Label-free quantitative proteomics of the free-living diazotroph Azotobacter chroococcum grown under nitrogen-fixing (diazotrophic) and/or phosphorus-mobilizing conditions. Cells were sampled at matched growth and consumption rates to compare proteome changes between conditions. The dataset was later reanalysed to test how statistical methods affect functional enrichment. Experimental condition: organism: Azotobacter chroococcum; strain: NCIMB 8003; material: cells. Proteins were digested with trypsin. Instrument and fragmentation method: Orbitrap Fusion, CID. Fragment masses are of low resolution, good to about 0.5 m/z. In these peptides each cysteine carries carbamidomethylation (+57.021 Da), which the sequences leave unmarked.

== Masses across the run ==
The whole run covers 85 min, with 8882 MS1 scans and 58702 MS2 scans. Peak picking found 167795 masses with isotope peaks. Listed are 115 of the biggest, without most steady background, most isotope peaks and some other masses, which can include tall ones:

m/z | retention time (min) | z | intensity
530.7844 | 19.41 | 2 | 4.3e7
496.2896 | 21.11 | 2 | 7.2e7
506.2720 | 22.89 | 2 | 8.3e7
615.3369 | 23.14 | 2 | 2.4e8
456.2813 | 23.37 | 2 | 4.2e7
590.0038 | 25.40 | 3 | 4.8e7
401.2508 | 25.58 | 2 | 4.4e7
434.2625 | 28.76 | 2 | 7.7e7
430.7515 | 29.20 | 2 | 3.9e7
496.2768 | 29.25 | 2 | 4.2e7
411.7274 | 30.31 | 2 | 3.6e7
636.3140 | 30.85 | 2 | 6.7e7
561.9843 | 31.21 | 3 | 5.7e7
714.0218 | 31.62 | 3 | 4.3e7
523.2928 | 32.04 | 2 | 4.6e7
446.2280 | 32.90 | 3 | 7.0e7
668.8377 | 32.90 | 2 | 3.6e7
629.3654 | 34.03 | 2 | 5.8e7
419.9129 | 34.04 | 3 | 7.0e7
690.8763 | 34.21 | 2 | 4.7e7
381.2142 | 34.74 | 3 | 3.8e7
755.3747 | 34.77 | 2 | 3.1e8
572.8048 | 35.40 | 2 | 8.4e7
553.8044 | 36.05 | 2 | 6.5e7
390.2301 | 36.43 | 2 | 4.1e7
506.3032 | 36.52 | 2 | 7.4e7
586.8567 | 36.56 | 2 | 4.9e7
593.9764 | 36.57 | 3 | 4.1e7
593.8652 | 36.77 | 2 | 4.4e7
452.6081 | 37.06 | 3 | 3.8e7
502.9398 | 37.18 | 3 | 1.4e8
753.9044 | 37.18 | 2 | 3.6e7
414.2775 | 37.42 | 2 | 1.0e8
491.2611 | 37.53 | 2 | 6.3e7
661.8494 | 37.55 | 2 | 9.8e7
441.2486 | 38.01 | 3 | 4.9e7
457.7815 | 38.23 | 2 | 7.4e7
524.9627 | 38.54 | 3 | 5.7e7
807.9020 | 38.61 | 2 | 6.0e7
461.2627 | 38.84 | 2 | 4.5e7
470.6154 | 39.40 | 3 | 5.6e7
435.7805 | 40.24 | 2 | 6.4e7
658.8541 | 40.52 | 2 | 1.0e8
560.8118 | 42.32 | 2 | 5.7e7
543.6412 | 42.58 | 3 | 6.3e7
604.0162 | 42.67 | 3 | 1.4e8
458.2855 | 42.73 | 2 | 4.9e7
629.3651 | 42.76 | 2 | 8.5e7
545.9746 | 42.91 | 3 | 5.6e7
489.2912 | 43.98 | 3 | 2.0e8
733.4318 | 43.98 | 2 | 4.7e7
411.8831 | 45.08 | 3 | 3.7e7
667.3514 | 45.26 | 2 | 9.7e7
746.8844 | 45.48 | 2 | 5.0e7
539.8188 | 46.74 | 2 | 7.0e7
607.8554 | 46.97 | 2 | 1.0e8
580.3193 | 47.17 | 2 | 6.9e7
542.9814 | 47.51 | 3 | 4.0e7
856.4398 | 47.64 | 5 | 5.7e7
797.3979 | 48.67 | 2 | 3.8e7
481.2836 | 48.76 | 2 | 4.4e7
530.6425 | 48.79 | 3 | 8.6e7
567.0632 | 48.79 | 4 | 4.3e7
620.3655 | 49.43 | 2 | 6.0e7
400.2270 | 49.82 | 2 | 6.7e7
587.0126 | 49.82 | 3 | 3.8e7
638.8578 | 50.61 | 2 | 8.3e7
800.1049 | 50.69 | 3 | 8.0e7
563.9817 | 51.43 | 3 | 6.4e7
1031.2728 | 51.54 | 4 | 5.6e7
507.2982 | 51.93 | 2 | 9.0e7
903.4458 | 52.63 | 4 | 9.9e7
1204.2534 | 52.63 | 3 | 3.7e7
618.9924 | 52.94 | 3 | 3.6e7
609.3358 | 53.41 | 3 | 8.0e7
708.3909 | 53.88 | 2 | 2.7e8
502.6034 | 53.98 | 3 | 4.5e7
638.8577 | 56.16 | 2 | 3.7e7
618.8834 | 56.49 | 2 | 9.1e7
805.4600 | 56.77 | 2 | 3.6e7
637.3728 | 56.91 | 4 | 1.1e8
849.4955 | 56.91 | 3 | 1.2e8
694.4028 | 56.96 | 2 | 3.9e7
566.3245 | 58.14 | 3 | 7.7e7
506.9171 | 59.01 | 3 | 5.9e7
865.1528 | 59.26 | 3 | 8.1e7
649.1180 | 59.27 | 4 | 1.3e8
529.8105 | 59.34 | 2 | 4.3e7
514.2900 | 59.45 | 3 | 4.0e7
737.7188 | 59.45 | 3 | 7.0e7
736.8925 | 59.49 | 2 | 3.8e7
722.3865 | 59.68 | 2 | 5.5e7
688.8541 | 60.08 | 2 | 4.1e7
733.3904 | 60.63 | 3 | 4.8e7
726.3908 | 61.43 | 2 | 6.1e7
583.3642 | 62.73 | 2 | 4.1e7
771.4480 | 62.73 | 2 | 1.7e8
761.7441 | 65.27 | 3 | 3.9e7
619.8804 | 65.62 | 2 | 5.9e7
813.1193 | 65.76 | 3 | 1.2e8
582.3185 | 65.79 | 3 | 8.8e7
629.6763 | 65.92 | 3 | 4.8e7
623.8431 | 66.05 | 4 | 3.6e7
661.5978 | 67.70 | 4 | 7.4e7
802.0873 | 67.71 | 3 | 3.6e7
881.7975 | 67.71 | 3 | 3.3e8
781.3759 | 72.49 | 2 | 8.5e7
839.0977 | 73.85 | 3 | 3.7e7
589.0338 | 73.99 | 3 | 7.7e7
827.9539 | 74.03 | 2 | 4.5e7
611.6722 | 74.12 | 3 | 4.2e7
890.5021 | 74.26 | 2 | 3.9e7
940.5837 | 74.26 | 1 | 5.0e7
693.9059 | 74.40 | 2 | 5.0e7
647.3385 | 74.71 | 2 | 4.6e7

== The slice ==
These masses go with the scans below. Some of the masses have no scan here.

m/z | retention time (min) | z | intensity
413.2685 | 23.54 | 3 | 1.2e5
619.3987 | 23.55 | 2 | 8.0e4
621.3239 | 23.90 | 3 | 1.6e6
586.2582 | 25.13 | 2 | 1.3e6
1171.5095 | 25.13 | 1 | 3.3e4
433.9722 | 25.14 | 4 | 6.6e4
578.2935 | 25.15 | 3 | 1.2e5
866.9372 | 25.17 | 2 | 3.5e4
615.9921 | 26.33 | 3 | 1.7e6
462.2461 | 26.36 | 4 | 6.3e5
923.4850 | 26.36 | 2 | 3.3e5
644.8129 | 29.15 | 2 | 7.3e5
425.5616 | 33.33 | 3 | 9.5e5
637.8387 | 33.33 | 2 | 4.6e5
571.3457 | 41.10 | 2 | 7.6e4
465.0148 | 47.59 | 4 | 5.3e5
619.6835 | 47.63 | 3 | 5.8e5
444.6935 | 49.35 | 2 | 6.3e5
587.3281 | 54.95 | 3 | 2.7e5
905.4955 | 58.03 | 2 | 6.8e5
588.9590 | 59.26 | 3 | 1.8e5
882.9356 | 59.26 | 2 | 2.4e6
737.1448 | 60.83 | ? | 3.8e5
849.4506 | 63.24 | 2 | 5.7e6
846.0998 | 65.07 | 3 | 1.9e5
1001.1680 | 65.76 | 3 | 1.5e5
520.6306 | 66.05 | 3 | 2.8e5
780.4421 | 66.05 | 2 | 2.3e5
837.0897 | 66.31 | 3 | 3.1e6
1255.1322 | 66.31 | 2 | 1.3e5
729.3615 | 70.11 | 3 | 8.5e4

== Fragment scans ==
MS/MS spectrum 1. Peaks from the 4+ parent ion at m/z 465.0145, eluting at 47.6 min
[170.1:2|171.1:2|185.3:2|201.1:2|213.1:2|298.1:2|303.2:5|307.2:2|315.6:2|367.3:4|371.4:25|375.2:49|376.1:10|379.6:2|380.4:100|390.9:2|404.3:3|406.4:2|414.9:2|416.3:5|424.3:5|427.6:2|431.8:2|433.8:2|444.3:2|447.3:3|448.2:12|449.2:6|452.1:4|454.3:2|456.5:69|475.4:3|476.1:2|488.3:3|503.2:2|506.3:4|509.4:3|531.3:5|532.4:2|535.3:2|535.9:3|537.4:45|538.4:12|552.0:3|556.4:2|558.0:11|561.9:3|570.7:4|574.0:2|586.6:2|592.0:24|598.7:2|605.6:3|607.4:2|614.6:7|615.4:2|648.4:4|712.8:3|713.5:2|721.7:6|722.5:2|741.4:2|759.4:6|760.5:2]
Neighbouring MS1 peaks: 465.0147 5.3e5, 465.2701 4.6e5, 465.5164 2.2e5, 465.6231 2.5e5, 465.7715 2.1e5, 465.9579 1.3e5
Call: WKEGEGTLKPSLDLVGK
P(correct): 90%
Peaks accounted for: 303.2 [y3] | 531.3 [y5] | 414.9 [y8 2+] | 614.6 [y12 2+] | 558.0 [y16 3+] | 607.4 [b11 2+] | 298.1 [b2-NH3] | 532.4 [y5 iso1]

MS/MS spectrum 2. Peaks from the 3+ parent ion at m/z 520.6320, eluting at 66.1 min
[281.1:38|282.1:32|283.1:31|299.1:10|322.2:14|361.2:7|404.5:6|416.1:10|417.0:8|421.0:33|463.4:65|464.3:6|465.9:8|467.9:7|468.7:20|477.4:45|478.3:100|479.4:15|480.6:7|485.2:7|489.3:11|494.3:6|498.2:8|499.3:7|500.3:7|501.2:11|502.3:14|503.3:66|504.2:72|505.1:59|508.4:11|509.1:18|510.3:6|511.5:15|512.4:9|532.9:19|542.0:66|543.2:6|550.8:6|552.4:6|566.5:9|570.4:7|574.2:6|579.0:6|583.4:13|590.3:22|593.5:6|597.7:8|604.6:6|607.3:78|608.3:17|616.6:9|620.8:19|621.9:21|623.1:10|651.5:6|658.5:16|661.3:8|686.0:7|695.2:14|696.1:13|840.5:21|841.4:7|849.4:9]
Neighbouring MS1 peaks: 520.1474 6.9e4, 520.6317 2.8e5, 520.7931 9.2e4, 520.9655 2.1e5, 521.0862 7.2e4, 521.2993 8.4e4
Call: GNGKIIQELEGVFR
P(correct): 99%
Peaks accounted for: 322.2 [y2] | 478.3 [y4] | 607.3 [y5] | 849.4 [y7] | 489.3 [y8 2+] | 695.2 [y12 2+] | 583.4 [b6] | 840.5 [b8] | 421.0 [b8 2+] | 477.4 [b9 2+] | 542.0 [b10 2+] | 570.4 [b11 2+] | 590.3 [y5-NH3] | 532.9 [b10-H2O 2+] | 479.4 [y4 iso1] | 608.3 [y5 iso1] | 841.4 [b8 iso1]

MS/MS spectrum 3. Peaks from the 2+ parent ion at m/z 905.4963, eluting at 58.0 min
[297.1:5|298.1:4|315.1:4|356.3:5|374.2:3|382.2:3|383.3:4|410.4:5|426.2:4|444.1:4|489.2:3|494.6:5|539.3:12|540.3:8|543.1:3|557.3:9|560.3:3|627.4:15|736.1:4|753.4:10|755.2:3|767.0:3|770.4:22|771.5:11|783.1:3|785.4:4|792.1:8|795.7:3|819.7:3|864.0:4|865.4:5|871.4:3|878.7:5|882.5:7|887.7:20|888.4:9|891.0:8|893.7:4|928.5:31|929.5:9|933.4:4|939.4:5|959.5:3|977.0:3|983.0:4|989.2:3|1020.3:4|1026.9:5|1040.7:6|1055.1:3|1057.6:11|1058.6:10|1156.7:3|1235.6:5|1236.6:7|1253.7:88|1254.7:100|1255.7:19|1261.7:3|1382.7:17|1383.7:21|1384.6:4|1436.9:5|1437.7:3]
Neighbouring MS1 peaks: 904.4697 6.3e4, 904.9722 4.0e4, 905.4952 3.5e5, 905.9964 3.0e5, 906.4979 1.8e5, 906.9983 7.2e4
Call: LNSIEPVEGTPLADGVAK
P(correct): 99%
Peaks accounted for: 374.2 [y4] | 489.2 [y5] | 560.3 [y6] | 770.4 [y8] | 871.4 [y9] | 928.5 [y10] | 1057.6 [y11] | 1156.7 [y12] | 1253.7 [y13] | 627.4 [y13 2+] | 1382.7 [y14] | 792.1 [y16 2+] | 315.1 [b3] | 557.3 [b5] | 753.4 [b7] | 882.5 [b8] | 939.4 [b9] | 1436.9 [b14] | 356.3 [y4-H2O] | 1235.6 [y13-H2O] | 1236.6 [y13-NH3] | 297.1 [b3-H2O] | 539.3 [b5-H2O] | 865.4 [b8-NH3] | 771.5 [y8 iso1] | 929.5 [y10 iso1] | 1437.7 [b14 iso1]

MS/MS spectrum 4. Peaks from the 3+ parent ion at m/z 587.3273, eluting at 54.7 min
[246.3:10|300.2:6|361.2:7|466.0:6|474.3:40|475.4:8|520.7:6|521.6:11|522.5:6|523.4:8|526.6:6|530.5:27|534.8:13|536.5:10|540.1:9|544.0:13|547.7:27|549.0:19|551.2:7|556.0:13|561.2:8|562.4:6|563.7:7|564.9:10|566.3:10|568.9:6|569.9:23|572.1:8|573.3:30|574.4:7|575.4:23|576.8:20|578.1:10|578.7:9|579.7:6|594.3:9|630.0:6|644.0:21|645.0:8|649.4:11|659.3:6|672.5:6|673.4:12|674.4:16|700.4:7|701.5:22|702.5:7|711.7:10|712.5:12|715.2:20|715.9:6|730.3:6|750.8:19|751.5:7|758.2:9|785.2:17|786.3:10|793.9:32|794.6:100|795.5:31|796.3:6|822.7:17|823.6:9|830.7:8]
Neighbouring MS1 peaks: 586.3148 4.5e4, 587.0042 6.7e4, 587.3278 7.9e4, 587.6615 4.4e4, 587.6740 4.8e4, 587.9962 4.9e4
Call: VAEVHLPNAQQVLDAR
P(correct): 99%
Peaks accounted for: 246.3 [y2] | 361.2 [y3] | 474.3 [y4] | 573.3 [y5] | 701.5 [y6] | 300.2 [b3] | 649.4 [b6] | 530.5 [b10 2+] | 594.3 [b11 2+] | 644.0 [b12 2+] | 700.4 [b13 2+] | 758.2 [b14 2+] | 793.9 [b15 2+] | 475.4 [y4 iso1] | 574.4 [y5 iso1] | 702.5 [y6 iso1]

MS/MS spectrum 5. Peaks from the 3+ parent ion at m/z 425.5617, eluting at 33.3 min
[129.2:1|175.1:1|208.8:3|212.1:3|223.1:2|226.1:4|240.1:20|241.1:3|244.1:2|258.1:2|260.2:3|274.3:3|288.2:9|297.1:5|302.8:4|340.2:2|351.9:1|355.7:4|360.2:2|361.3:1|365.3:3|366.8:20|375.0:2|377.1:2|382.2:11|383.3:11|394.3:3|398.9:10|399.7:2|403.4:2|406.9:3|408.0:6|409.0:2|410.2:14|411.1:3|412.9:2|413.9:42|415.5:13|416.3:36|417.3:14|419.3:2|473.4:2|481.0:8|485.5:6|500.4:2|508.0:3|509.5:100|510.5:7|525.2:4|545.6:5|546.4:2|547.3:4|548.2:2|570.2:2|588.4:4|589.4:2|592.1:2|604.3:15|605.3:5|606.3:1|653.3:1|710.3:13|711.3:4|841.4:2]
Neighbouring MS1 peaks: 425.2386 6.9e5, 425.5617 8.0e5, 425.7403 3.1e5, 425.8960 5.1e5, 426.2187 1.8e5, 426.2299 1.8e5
Call: EQGLDKGMQLR
P(correct): 98%
Peaks accounted for: 288.2 [y2] | 416.3 [y3] | 208.8 [y3 2+] | 547.3 [y4] | 274.3 [y4 2+] | 604.3 [y5] | 302.8 [y5 2+] | 366.8 [y6 2+] | 481.0 [y8 2+] | 509.5 [y9 2+] | 415.5 [y7-H2O 2+] | 240.1 [b2-H2O] | 297.1 [b3-H2O] | 410.2 [b4-H2O] | 525.2 [b5-H2O] | 710.3 [b7-H2O] | 417.3 [y3 iso1] | 548.2 [y4 iso1] | 605.3 [y5 iso1] | 711.3 [b7-H2O iso1]

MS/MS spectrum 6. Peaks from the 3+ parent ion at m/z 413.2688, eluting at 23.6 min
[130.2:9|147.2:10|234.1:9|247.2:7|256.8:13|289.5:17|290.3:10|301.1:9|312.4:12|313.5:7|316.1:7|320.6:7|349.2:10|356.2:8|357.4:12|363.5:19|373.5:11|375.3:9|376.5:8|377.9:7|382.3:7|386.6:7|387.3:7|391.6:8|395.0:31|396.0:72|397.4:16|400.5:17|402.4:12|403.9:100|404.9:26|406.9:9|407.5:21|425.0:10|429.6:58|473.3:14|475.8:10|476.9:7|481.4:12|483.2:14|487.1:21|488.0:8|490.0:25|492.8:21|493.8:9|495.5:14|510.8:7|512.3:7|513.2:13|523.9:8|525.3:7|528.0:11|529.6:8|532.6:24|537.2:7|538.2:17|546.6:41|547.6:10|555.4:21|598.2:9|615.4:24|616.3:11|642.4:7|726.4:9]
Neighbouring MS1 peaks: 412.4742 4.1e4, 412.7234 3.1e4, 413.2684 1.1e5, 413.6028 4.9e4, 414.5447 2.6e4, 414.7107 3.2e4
Call: RKPIQQGGLLK
P(correct): 99%
Peaks accounted for: 147.2 [y1] | 487.1 [y5] | 615.4 [y6] | 382.3 [b3] | 495.5 [b4] | 312.4 [b5 2+] | 490.0 [b9 2+] | 546.6 [b10 2+] | 356.2 [y3-NH3] | 396.0 [b7-H2O 2+] | 407.5 [precursor-H2O 3+] | 488.0 [y5 iso1] | 616.3 [y6 iso1]

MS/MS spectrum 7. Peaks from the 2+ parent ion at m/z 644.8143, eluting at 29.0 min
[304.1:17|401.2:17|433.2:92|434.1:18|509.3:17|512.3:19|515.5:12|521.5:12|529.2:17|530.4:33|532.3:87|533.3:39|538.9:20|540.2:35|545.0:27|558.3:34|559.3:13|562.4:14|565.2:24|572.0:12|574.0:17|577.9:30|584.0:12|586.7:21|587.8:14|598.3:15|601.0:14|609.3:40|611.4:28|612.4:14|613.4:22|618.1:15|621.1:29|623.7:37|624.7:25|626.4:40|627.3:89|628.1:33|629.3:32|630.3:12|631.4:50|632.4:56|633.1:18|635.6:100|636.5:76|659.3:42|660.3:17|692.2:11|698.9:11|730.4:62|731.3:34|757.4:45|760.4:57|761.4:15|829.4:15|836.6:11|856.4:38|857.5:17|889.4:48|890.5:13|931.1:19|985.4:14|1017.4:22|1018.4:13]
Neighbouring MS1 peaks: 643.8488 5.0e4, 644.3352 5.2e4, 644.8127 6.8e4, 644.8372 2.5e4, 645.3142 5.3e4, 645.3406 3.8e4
Call: AAEQEEVVEER
P(correct): 99%
Peaks accounted for: 304.1 [y2] | 433.2 [y3] | 532.3 [y4] | 631.4 [y5] | 760.4 [y6] | 889.4 [y7] | 1017.4 [y8] | 509.3 [y8 2+] | 574.0 [y9 2+] | 609.3 [y10 2+] | 529.2 [b5] | 757.4 [b7] | 856.4 [b8] | 512.3 [b5-NH3] | 635.6 [precursor-H2O 2+] | 434.1 [y3 iso1] | 533.3 [y4 iso1] | 761.4 [y6 iso1] | 857.5 [b8 iso1] | 890.5 [y7 iso1] | 1018.4 [y8 iso1]

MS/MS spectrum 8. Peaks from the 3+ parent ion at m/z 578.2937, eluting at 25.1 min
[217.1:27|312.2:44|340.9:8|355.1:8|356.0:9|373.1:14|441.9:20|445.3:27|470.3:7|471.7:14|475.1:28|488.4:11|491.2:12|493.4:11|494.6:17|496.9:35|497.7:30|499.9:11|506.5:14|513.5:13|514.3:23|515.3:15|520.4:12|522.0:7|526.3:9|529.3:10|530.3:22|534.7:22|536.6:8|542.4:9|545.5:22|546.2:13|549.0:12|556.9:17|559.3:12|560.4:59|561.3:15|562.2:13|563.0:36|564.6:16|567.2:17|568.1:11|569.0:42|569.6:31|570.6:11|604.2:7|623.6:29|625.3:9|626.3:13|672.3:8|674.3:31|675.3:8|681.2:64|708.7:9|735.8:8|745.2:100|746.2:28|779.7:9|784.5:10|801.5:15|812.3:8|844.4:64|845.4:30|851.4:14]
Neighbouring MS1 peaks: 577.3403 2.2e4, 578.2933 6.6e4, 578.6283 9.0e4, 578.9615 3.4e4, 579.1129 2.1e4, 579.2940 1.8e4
Call: MLKDSFEHAGGDKAAR
P(correct): 99%
Peaks accounted for: 445.3 [y4] | 560.4 [y5] | 674.3 [y7] | 441.9 [y9 2+] | 506.5 [y10 2+] | 623.6 [y12 2+] | 681.2 [y13 2+] | 801.5 [y15 2+] | 851.4 [b7] | 494.6 [b8 2+] | 530.3 [b9 2+] | 708.7 [b13 2+] | 470.3 [b4-H2O] | 522.0 [b9-NH3 2+] | 217.1 [a2] | 373.1 [b3 or y8 2+] | 496.9 [y14 3+ or b14 3+] | 745.2 [y14 2+ or y8] | 561.3 [y5 iso1] | 675.3 [y7 iso1]

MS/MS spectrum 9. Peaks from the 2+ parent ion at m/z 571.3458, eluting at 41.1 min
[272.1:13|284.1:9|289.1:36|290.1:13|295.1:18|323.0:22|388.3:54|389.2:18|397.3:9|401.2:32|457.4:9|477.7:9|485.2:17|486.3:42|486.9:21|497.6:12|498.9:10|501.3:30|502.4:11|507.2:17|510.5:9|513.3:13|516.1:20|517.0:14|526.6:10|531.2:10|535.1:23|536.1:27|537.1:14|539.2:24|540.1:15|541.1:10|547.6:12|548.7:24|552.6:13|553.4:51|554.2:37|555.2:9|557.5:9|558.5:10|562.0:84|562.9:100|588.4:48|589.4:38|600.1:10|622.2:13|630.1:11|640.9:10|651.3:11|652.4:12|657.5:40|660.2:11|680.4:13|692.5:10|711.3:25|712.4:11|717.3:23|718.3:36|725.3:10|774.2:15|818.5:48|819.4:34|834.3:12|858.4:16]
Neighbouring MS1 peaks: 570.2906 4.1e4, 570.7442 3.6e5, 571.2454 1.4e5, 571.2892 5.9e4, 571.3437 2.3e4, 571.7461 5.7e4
Call: VALLRLGEDR
P(correct): 35%
Peaks accounted for: 858.4 [y7] | 486.3 [y8 2+] | 284.1 [b3] | 397.3 [b4] | 553.4 [b5] | 562.0 [precursor-H2O 2+]

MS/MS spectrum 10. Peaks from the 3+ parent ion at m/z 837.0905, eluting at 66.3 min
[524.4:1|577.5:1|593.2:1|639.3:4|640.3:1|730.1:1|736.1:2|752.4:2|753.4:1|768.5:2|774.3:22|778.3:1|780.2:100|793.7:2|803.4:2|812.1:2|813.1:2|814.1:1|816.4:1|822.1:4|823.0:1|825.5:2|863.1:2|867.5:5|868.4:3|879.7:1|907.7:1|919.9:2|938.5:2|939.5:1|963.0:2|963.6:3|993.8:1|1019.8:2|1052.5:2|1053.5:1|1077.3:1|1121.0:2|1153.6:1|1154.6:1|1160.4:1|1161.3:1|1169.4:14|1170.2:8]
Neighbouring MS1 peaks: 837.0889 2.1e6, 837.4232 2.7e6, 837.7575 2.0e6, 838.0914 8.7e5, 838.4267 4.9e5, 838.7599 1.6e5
Call: TAPSDLSITHYGLTNADLDTTFR
P(correct): 99%
Peaks accounted for: 639.3 [y5] | 752.4 [y6] | 867.5 [y7] | 938.5 [y8] | 1052.5 [y9] | 863.1 [y15 2+] | 1019.8 [y18 2+] | 1169.4 [y21 2+] | 780.2 [y21 3+] | 822.1 [b16 2+] | 640.3 [y5 iso1] | 753.4 [y6 iso1] | 939.5 [y8 iso1] | 1053.5 [y9 iso1]

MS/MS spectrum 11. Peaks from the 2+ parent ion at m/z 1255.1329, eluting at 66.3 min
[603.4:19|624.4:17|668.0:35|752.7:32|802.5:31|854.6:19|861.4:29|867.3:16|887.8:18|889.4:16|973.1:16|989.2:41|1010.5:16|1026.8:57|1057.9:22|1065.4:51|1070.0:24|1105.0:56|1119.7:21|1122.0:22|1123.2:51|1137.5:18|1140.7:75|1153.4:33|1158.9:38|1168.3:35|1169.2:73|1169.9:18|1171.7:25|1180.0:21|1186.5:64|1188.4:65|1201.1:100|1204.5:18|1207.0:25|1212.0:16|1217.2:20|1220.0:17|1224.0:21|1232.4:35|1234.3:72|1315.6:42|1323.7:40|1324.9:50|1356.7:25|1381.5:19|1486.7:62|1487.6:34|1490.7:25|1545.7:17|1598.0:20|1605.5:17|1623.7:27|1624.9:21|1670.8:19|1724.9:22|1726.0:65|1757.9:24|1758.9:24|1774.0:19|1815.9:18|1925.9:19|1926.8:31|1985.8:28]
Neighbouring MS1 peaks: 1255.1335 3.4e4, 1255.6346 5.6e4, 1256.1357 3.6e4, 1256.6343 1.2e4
The same neutral mass as scan 10, at another charge and at about the same time. The peaks in common include scan 10's y6, y7 and y21 2+.
Call: TAPSDLSITHYGLTNADLDTTFR
P(correct): 99%
Peaks accounted for: 752.7 [y6] | 867.3 [y7] | 1153.4 [y10] | 1323.7 [y12] | 1486.7 [y13] | 1623.7 [y14] | 1724.9 [y15] | 1169.2 [y21 2+] | 1204.5 [y22 2+] | 1186.5 [b11] | 1356.7 [b13] | 1757.9 [b17] | 1985.8 [b19] | 1010.5 [y18-H2O 2+] | 1487.6 [y13 iso1] | 1624.9 [y14 iso1] | 1758.9 [b17 iso1]

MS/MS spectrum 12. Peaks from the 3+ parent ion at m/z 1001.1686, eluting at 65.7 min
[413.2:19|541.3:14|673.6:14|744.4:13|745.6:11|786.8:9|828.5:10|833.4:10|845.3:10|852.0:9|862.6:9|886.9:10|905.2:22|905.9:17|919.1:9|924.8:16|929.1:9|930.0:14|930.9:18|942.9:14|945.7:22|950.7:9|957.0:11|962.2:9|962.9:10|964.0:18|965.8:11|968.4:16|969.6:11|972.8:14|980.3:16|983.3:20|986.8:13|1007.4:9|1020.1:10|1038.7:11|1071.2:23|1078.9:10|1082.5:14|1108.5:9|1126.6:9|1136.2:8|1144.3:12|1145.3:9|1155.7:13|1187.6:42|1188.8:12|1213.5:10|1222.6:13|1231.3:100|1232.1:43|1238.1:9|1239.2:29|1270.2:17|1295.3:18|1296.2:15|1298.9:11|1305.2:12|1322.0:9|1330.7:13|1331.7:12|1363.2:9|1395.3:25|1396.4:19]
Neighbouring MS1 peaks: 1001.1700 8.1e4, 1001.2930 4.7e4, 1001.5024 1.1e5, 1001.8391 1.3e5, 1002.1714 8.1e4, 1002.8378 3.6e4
Call: LVEAQSSMAM[+15.9949]LTTFNEVNM[+15.9949]KPVMELR
P(correct): 75%
Other possibilities: LVEAQSSM[+15.9949]AMLTTFNEVNM[+15.9949]KPVMELR, probability 5%
Peaks accounted for (top candidate): 744.4 [y6] | 862.6 [y14 2+] | 1078.9 [y18 2+] | 1144.3 [y19 2+] | 1187.6 [y20 2+] | 1231.3 [y21 2+] | 1295.3 [y22 2+] | 1330.7 [y23 2+] | 1395.3 [y24 2+] | 413.2 [b4] | 541.3 [b5] | 828.5 [b8-H2O]

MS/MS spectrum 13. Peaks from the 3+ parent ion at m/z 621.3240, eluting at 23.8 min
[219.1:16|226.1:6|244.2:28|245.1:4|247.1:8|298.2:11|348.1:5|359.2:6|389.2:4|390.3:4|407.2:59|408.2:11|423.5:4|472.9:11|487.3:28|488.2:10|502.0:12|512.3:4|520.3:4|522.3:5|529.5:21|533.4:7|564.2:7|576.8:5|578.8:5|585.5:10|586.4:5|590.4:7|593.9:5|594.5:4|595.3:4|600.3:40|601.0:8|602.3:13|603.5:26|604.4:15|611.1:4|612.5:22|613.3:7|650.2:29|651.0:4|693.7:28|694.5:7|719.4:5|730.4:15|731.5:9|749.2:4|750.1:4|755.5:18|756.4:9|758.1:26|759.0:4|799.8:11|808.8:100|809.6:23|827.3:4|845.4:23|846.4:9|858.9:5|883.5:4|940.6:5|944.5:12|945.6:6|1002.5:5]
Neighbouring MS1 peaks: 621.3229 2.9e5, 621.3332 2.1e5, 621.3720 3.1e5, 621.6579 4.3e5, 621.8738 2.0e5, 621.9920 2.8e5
Call: M[+15.9949]VTESPAKPSVEEASRK
P(correct): 99%
Peaks accounted for: 390.3 [y3] | 590.4 [y5] | 719.4 [y6] | 1002.5 [y9] | 502.0 [y9 2+] | 650.2 [y12 2+] | 693.7 [y13 2+] | 758.1 [y14 2+] | 808.8 [y15 2+] | 247.1 [b2] | 348.1 [b3] | 564.2 [b5] | 219.1 [a2]

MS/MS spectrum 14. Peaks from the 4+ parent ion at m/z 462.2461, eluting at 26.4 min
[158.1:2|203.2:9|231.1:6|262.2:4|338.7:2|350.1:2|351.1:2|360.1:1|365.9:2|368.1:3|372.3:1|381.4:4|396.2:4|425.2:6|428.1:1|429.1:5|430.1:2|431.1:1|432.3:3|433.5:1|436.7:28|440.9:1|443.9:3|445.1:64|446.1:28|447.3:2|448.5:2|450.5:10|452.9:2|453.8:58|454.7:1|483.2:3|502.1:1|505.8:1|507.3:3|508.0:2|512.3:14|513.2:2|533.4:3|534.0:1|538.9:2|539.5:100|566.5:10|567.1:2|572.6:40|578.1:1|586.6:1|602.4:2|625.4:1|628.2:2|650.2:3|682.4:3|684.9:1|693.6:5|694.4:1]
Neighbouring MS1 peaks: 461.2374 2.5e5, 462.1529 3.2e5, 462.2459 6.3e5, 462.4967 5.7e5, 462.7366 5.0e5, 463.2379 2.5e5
Call: MVTESPAKPSVEEASRK
P(correct): 95%
Peaks accounted for: 650.2 [y12 2+] | 539.5 [y15 3+] | 572.6 [y16 3+] | 203.2 [a2]

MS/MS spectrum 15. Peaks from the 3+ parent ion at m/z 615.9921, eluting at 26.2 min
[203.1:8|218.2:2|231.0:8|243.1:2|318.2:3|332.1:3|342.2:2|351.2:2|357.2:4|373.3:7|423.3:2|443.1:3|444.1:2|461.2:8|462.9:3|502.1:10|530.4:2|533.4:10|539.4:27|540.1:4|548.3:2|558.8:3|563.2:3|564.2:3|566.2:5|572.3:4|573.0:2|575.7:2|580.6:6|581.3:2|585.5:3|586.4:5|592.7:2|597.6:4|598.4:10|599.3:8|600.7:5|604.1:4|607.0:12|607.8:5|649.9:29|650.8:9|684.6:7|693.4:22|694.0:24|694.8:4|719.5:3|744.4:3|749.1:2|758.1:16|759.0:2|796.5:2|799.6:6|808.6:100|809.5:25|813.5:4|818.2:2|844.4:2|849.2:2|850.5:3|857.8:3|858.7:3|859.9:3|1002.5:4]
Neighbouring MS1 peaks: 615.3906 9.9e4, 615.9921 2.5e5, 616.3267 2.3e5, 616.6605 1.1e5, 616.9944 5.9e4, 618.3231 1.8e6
Compared with scan 13, this peptide measures about 16.00 Da lighter. Recurring here: that scan's y9, y9 2+, y12 2+, y14 2+ and y15 2+. Shifted by that mass: that scan's b2 to 231.0, b3 to 332.1, b5 to 548.3.
Call: MVTESPAKPSVEEASRK
P(correct): 99%
Peaks accounted for: 1002.5 [y9] | 502.1 [y9 2+] | 649.9 [y12 2+] | 758.1 [y14 2+] | 808.6 [y15 2+] | 539.4 [y15 3+] | 231.0 [b2] | 332.1 [b3] | 548.3 [b5] | 844.4 [b8] | 564.2 [b11 2+] | 850.5 [b16 2+] | 533.4 [y15-H2O 3+] | 203.1 [a2] | 461.2 [y4 or b4] | 693.4 [y13 2+ or b13 2+]

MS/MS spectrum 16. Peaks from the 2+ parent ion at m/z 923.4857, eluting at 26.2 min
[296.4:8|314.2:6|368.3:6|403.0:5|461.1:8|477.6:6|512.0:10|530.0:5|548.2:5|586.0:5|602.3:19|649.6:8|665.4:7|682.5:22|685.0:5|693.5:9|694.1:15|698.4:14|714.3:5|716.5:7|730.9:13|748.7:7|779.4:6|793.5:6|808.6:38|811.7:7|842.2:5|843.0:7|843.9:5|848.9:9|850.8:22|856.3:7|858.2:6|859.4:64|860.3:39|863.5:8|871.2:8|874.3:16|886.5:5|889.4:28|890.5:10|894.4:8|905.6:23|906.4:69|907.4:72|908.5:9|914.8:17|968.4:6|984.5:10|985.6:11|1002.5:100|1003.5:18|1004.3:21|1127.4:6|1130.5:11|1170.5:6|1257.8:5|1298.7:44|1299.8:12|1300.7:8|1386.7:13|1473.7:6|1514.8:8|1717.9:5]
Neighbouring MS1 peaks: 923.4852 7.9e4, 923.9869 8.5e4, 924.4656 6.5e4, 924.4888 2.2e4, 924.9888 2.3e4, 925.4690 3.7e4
Same neutral mass as scan 15, in a different charge state and at about the same time. Recurring here: scan 15's b5, b16 2+, y9 and y15 2+.
Call: MVTESPAKPSVEEASRK
P(correct): 99%
Peaks accounted for: 905.6 [y8] | 1002.5 [y9] | 1130.5 [y10] | 1298.7 [y12] | 1514.8 [y14] | 808.6 [y15 2+] | 858.2 [y16 2+] | 548.2 [b5] | 716.5 [b7] | 1127.4 [b11] | 850.8 [b16 2+] | 984.5 [y9-H2O] | 985.6 [y9-NH3] | 848.9 [y16-H2O 2+] | 314.2 [b3-H2O] | 698.4 [b7-H2O] | 693.5 [y13 2+ or b13 2+] | 914.8 [precursor-H2O 2+] | 1003.5 [y9 iso1] | 1299.8 [y12 iso1]

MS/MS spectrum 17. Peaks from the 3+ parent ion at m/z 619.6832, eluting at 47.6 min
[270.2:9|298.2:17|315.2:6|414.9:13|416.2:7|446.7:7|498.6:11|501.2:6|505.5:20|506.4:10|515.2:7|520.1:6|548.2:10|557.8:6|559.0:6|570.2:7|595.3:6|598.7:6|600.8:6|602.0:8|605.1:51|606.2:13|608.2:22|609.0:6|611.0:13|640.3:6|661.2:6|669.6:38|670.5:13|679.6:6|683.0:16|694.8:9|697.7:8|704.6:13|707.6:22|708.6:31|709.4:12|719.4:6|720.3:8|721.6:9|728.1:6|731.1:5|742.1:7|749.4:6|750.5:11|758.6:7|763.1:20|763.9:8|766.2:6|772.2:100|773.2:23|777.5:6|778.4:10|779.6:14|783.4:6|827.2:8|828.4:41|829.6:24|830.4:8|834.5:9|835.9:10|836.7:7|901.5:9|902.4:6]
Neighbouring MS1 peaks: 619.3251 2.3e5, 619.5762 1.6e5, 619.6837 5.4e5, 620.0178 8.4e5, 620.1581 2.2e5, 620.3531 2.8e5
Call: WKEGEGTLKPSLDLVGK
P(correct): 99%
Peaks accounted for: 828.4 [y8] | 414.9 [y8 2+] | 707.6 [y14 2+] | 772.2 [y15 2+] | 835.9 [y16 2+] | 315.2 [b2] | 501.2 [b4] | 901.5 [b8] | 721.6 [b13 2+] | 763.1 [y15-H2O 2+] | 298.2 [b2-NH3] | 829.6 [y8 iso1] | 902.4 [b8 iso1]

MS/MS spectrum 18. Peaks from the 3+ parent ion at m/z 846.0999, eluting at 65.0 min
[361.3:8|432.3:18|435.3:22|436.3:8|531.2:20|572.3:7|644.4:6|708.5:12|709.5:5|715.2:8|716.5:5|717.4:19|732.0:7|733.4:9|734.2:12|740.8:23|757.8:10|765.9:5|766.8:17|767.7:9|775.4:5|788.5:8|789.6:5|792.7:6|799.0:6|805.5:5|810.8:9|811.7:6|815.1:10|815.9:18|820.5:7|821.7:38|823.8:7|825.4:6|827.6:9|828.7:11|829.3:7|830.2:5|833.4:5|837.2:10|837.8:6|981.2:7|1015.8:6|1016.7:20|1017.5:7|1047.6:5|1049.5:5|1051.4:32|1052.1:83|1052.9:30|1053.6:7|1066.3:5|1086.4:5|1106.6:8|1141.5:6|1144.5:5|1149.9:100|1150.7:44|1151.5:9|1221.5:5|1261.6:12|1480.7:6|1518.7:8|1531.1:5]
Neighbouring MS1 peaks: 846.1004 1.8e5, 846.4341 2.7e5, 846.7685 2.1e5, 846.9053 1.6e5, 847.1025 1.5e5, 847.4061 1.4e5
Call: KLSPYWSGNGPVEDPGKAFAPVYG
P(correct): 85%
Peaks accounted for: 435.3 [y4] | 837.8 [y17 2+] | 775.4 [b6] | 708.5 [b13 2+] | 765.9 [b14 2+] | 1051.4 [b20 2+] | 1149.9 [b22 2+] | 766.8 [b22 3+] | 572.3 [b5-NH3] | 805.5 [b15-H2O 2+] | 436.3 [y4 iso1]

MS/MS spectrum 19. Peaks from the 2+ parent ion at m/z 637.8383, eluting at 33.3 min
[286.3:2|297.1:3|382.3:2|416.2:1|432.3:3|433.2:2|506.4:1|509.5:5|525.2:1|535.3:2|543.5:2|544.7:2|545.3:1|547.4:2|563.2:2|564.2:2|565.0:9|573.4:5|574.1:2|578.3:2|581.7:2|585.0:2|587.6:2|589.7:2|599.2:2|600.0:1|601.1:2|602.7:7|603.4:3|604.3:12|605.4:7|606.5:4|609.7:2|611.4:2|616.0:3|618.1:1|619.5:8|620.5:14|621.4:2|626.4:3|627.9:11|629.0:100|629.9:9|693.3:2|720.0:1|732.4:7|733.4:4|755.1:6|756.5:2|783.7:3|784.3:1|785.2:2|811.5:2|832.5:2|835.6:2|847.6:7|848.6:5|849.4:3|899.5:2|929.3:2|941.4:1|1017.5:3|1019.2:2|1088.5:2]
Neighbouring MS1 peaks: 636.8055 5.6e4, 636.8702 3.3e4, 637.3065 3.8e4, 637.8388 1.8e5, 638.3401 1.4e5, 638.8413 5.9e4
The same neutral mass as scan 5, at another charge and at about the same time. The peaks in common include that scan's y4, y5 and y9 2+.
Call: EQGLDKGMQLR
P(correct): 95%
Peaks accounted for: 547.4 [y4] | 604.3 [y5] | 732.4 [y6] | 847.6 [y7] | 1017.5 [y9] | 509.5 [y9 2+] | 573.4 [y10 2+] | 297.1 [b3-H2O] | 629.0 [precursor-H2O 2+] | 733.4 [y6 iso1]

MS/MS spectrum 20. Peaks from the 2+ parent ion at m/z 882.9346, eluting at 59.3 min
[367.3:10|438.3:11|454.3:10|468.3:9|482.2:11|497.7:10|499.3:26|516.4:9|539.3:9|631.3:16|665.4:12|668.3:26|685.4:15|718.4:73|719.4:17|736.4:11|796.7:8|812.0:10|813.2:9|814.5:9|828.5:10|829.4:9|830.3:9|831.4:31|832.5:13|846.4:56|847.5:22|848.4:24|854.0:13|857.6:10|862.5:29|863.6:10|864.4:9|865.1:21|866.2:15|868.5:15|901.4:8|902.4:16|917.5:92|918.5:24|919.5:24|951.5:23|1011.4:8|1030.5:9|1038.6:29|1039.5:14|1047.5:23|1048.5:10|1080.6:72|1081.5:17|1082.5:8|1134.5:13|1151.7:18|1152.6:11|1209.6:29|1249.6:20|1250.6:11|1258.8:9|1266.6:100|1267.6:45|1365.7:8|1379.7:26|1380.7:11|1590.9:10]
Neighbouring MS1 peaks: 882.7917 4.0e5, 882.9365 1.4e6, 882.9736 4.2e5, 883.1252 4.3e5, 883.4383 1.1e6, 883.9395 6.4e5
Call: AANELGEYAQSDDLLR
P(correct): 99%
Peaks accounted for: 516.4 [y4] | 631.3 [y5] | 718.4 [y6] | 846.4 [y7] | 917.5 [y8] | 1080.6 [y9] | 1209.6 [y10] | 1266.6 [y11] | 1379.7 [y12] | 812.0 [y14 2+] | 499.3 [b5] | 685.4 [b7] | 848.4 [b8] | 1047.5 [b10] | 1134.5 [b11] | 482.2 [b5-NH3] | 539.3 [b6-NH3] | 668.3 [b7-NH3] | 831.4 [b8-NH3] | 901.4 [b9-H2O] | 902.4 [b9-NH3] | 1030.5 [b10-NH3] | 1249.6 [b12 or y11-NH3] | 719.4 [y6 iso1] | 832.5 [b8-NH3 iso1] | 918.5 [y8 iso1] | 1048.5 [b10 iso1] | 1081.5 [y9 iso1] | 1267.6 [y11 iso1] | 1380.7 [y12 iso1]

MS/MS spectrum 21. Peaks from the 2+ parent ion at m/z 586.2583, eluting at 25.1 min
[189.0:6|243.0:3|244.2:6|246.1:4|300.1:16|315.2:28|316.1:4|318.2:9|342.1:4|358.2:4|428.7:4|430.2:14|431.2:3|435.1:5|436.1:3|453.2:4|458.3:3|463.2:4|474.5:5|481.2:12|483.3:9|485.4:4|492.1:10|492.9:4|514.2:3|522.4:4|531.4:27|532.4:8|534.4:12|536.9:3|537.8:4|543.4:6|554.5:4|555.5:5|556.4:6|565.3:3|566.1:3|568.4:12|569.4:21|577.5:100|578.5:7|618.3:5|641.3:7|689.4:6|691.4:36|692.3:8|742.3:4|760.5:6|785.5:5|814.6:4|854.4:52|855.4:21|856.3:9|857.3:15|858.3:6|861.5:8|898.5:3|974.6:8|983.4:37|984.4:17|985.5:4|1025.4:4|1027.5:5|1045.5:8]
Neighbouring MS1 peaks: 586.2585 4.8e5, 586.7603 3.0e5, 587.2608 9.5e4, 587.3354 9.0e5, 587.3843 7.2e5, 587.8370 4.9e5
Call: STEYCTDPAK
P(correct): 99%
Peaks accounted for: 315.2 [y3] | 430.2 [y4] | 531.4 [y5] | 691.4 [y6] | 854.4 [y7] | 983.4 [y8] | 492.1 [y8 2+] | 189.0 [b2] | 318.2 [b3] | 481.2 [b4] | 641.3 [b5] | 742.3 [b6] | 857.3 [b7] | 1025.4 [b9] | 483.3 [y8-H2O 2+] | 300.1 [b3-H2O] | 463.2 [b4-H2O] | 453.2 [a4] | 577.5 [precursor-H2O 2+] | 431.2 [y4 iso1] | 532.4 [y5 iso1] | 692.3 [y6 iso1] | 855.4 [y7 iso1] | 858.3 [b7 iso1] | 984.4 [y8 iso1]

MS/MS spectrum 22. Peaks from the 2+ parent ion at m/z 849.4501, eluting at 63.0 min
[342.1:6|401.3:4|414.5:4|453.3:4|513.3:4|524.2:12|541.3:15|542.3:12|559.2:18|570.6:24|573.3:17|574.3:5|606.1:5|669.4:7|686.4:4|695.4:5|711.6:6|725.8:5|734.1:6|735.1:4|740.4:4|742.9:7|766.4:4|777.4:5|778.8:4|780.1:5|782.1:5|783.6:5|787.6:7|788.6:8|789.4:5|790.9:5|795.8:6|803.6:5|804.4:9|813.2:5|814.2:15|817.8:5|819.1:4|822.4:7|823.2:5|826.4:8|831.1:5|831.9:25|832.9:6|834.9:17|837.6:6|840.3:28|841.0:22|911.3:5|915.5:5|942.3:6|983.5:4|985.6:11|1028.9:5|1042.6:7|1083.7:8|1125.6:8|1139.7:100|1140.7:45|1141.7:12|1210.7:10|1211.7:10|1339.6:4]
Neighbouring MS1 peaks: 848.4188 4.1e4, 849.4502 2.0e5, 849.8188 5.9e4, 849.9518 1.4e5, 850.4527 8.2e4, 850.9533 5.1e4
Call: QETEAPGPTTIGDLIR
P(correct): 99%
Peaks accounted for: 401.3 [y3] | 573.3 [y5] | 686.4 [y6] | 787.6 [y7] | 985.6 [y9] | 1042.6 [y10] | 1139.7 [y11] | 570.6 [y11 2+] | 1210.7 [y12] | 559.2 [b5] | 911.3 [b9] | 1125.6 [b11] | 669.4 [y6-NH3] | 342.1 [b3-NH3] | 541.3 [b5-H2O] | 695.4 [b7-H2O] | 840.3 [precursor-H2O 2+] | 574.3 [y5 iso1] | 1140.7 [y11 iso1]

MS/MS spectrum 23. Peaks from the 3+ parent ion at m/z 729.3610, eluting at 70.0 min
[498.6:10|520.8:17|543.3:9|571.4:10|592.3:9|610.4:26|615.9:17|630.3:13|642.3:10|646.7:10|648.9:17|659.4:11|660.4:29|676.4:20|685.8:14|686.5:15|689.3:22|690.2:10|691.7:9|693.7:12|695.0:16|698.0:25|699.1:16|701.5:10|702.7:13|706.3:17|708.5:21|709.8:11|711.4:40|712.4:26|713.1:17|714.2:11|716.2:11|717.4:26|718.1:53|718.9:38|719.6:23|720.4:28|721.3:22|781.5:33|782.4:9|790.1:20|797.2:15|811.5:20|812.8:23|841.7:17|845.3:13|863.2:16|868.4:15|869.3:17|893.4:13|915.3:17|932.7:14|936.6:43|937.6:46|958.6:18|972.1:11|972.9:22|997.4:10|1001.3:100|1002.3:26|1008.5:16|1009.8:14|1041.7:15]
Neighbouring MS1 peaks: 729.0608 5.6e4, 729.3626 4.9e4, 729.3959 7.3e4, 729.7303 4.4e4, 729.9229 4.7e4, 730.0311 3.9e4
Call: none found

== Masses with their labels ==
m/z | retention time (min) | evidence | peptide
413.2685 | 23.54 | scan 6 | RKPIQQGGLLK
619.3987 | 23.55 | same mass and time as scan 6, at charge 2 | RKPIQQGGLLK
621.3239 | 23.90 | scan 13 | M[+15.9949]VTESPAKPSVEEASRK
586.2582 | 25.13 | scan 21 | STEYCTDPAK
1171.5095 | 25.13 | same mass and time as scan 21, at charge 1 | STEYCTDPAK
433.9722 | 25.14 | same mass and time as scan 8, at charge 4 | MLKDSFEHAGGDKAAR
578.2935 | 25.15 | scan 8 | MLKDSFEHAGGDKAAR
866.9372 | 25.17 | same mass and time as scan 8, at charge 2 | MLKDSFEHAGGDKAAR
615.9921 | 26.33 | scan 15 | MVTESPAKPSVEEASRK
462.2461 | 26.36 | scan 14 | MVTESPAKPSVEEASRK
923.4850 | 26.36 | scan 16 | MVTESPAKPSVEEASRK
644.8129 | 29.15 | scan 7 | AAEQEEVVEER
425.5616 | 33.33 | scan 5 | EQGLDKGMQLR
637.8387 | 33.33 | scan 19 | EQGLDKGMQLR
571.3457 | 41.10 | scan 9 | VALLRLGEDR (only a guess)
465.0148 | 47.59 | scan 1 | WKEGEGTLKPSLDLVGK
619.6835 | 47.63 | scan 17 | WKEGEGTLKPSLDLVGK
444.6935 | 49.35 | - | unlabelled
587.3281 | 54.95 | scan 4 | VAEVHLPNAQQVLDAR
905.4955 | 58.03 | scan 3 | LNSIEPVEGTPLADGVAK
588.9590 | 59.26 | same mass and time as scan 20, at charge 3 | AANELGEYAQSDDLLR
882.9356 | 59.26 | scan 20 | AANELGEYAQSDDLLR
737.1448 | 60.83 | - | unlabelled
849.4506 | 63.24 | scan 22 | QETEAPGPTTIGDLIR
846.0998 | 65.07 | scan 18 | KLSPYWSGNGPVEDPGKAFAPVYG
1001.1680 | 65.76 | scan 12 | LVEAQSSMAM[+15.9949]LTTFNEVNM[+15.9949]KPVMELR (uncertain)
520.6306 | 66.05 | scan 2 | GNGKIIQELEGVFR
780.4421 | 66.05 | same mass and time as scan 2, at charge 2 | GNGKIIQELEGVFR
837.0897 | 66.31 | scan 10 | TAPSDLSITHYGLTNADLDTTFR
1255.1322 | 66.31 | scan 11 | TAPSDLSITHYGLTNADLDTTFR
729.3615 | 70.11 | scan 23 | unlabelled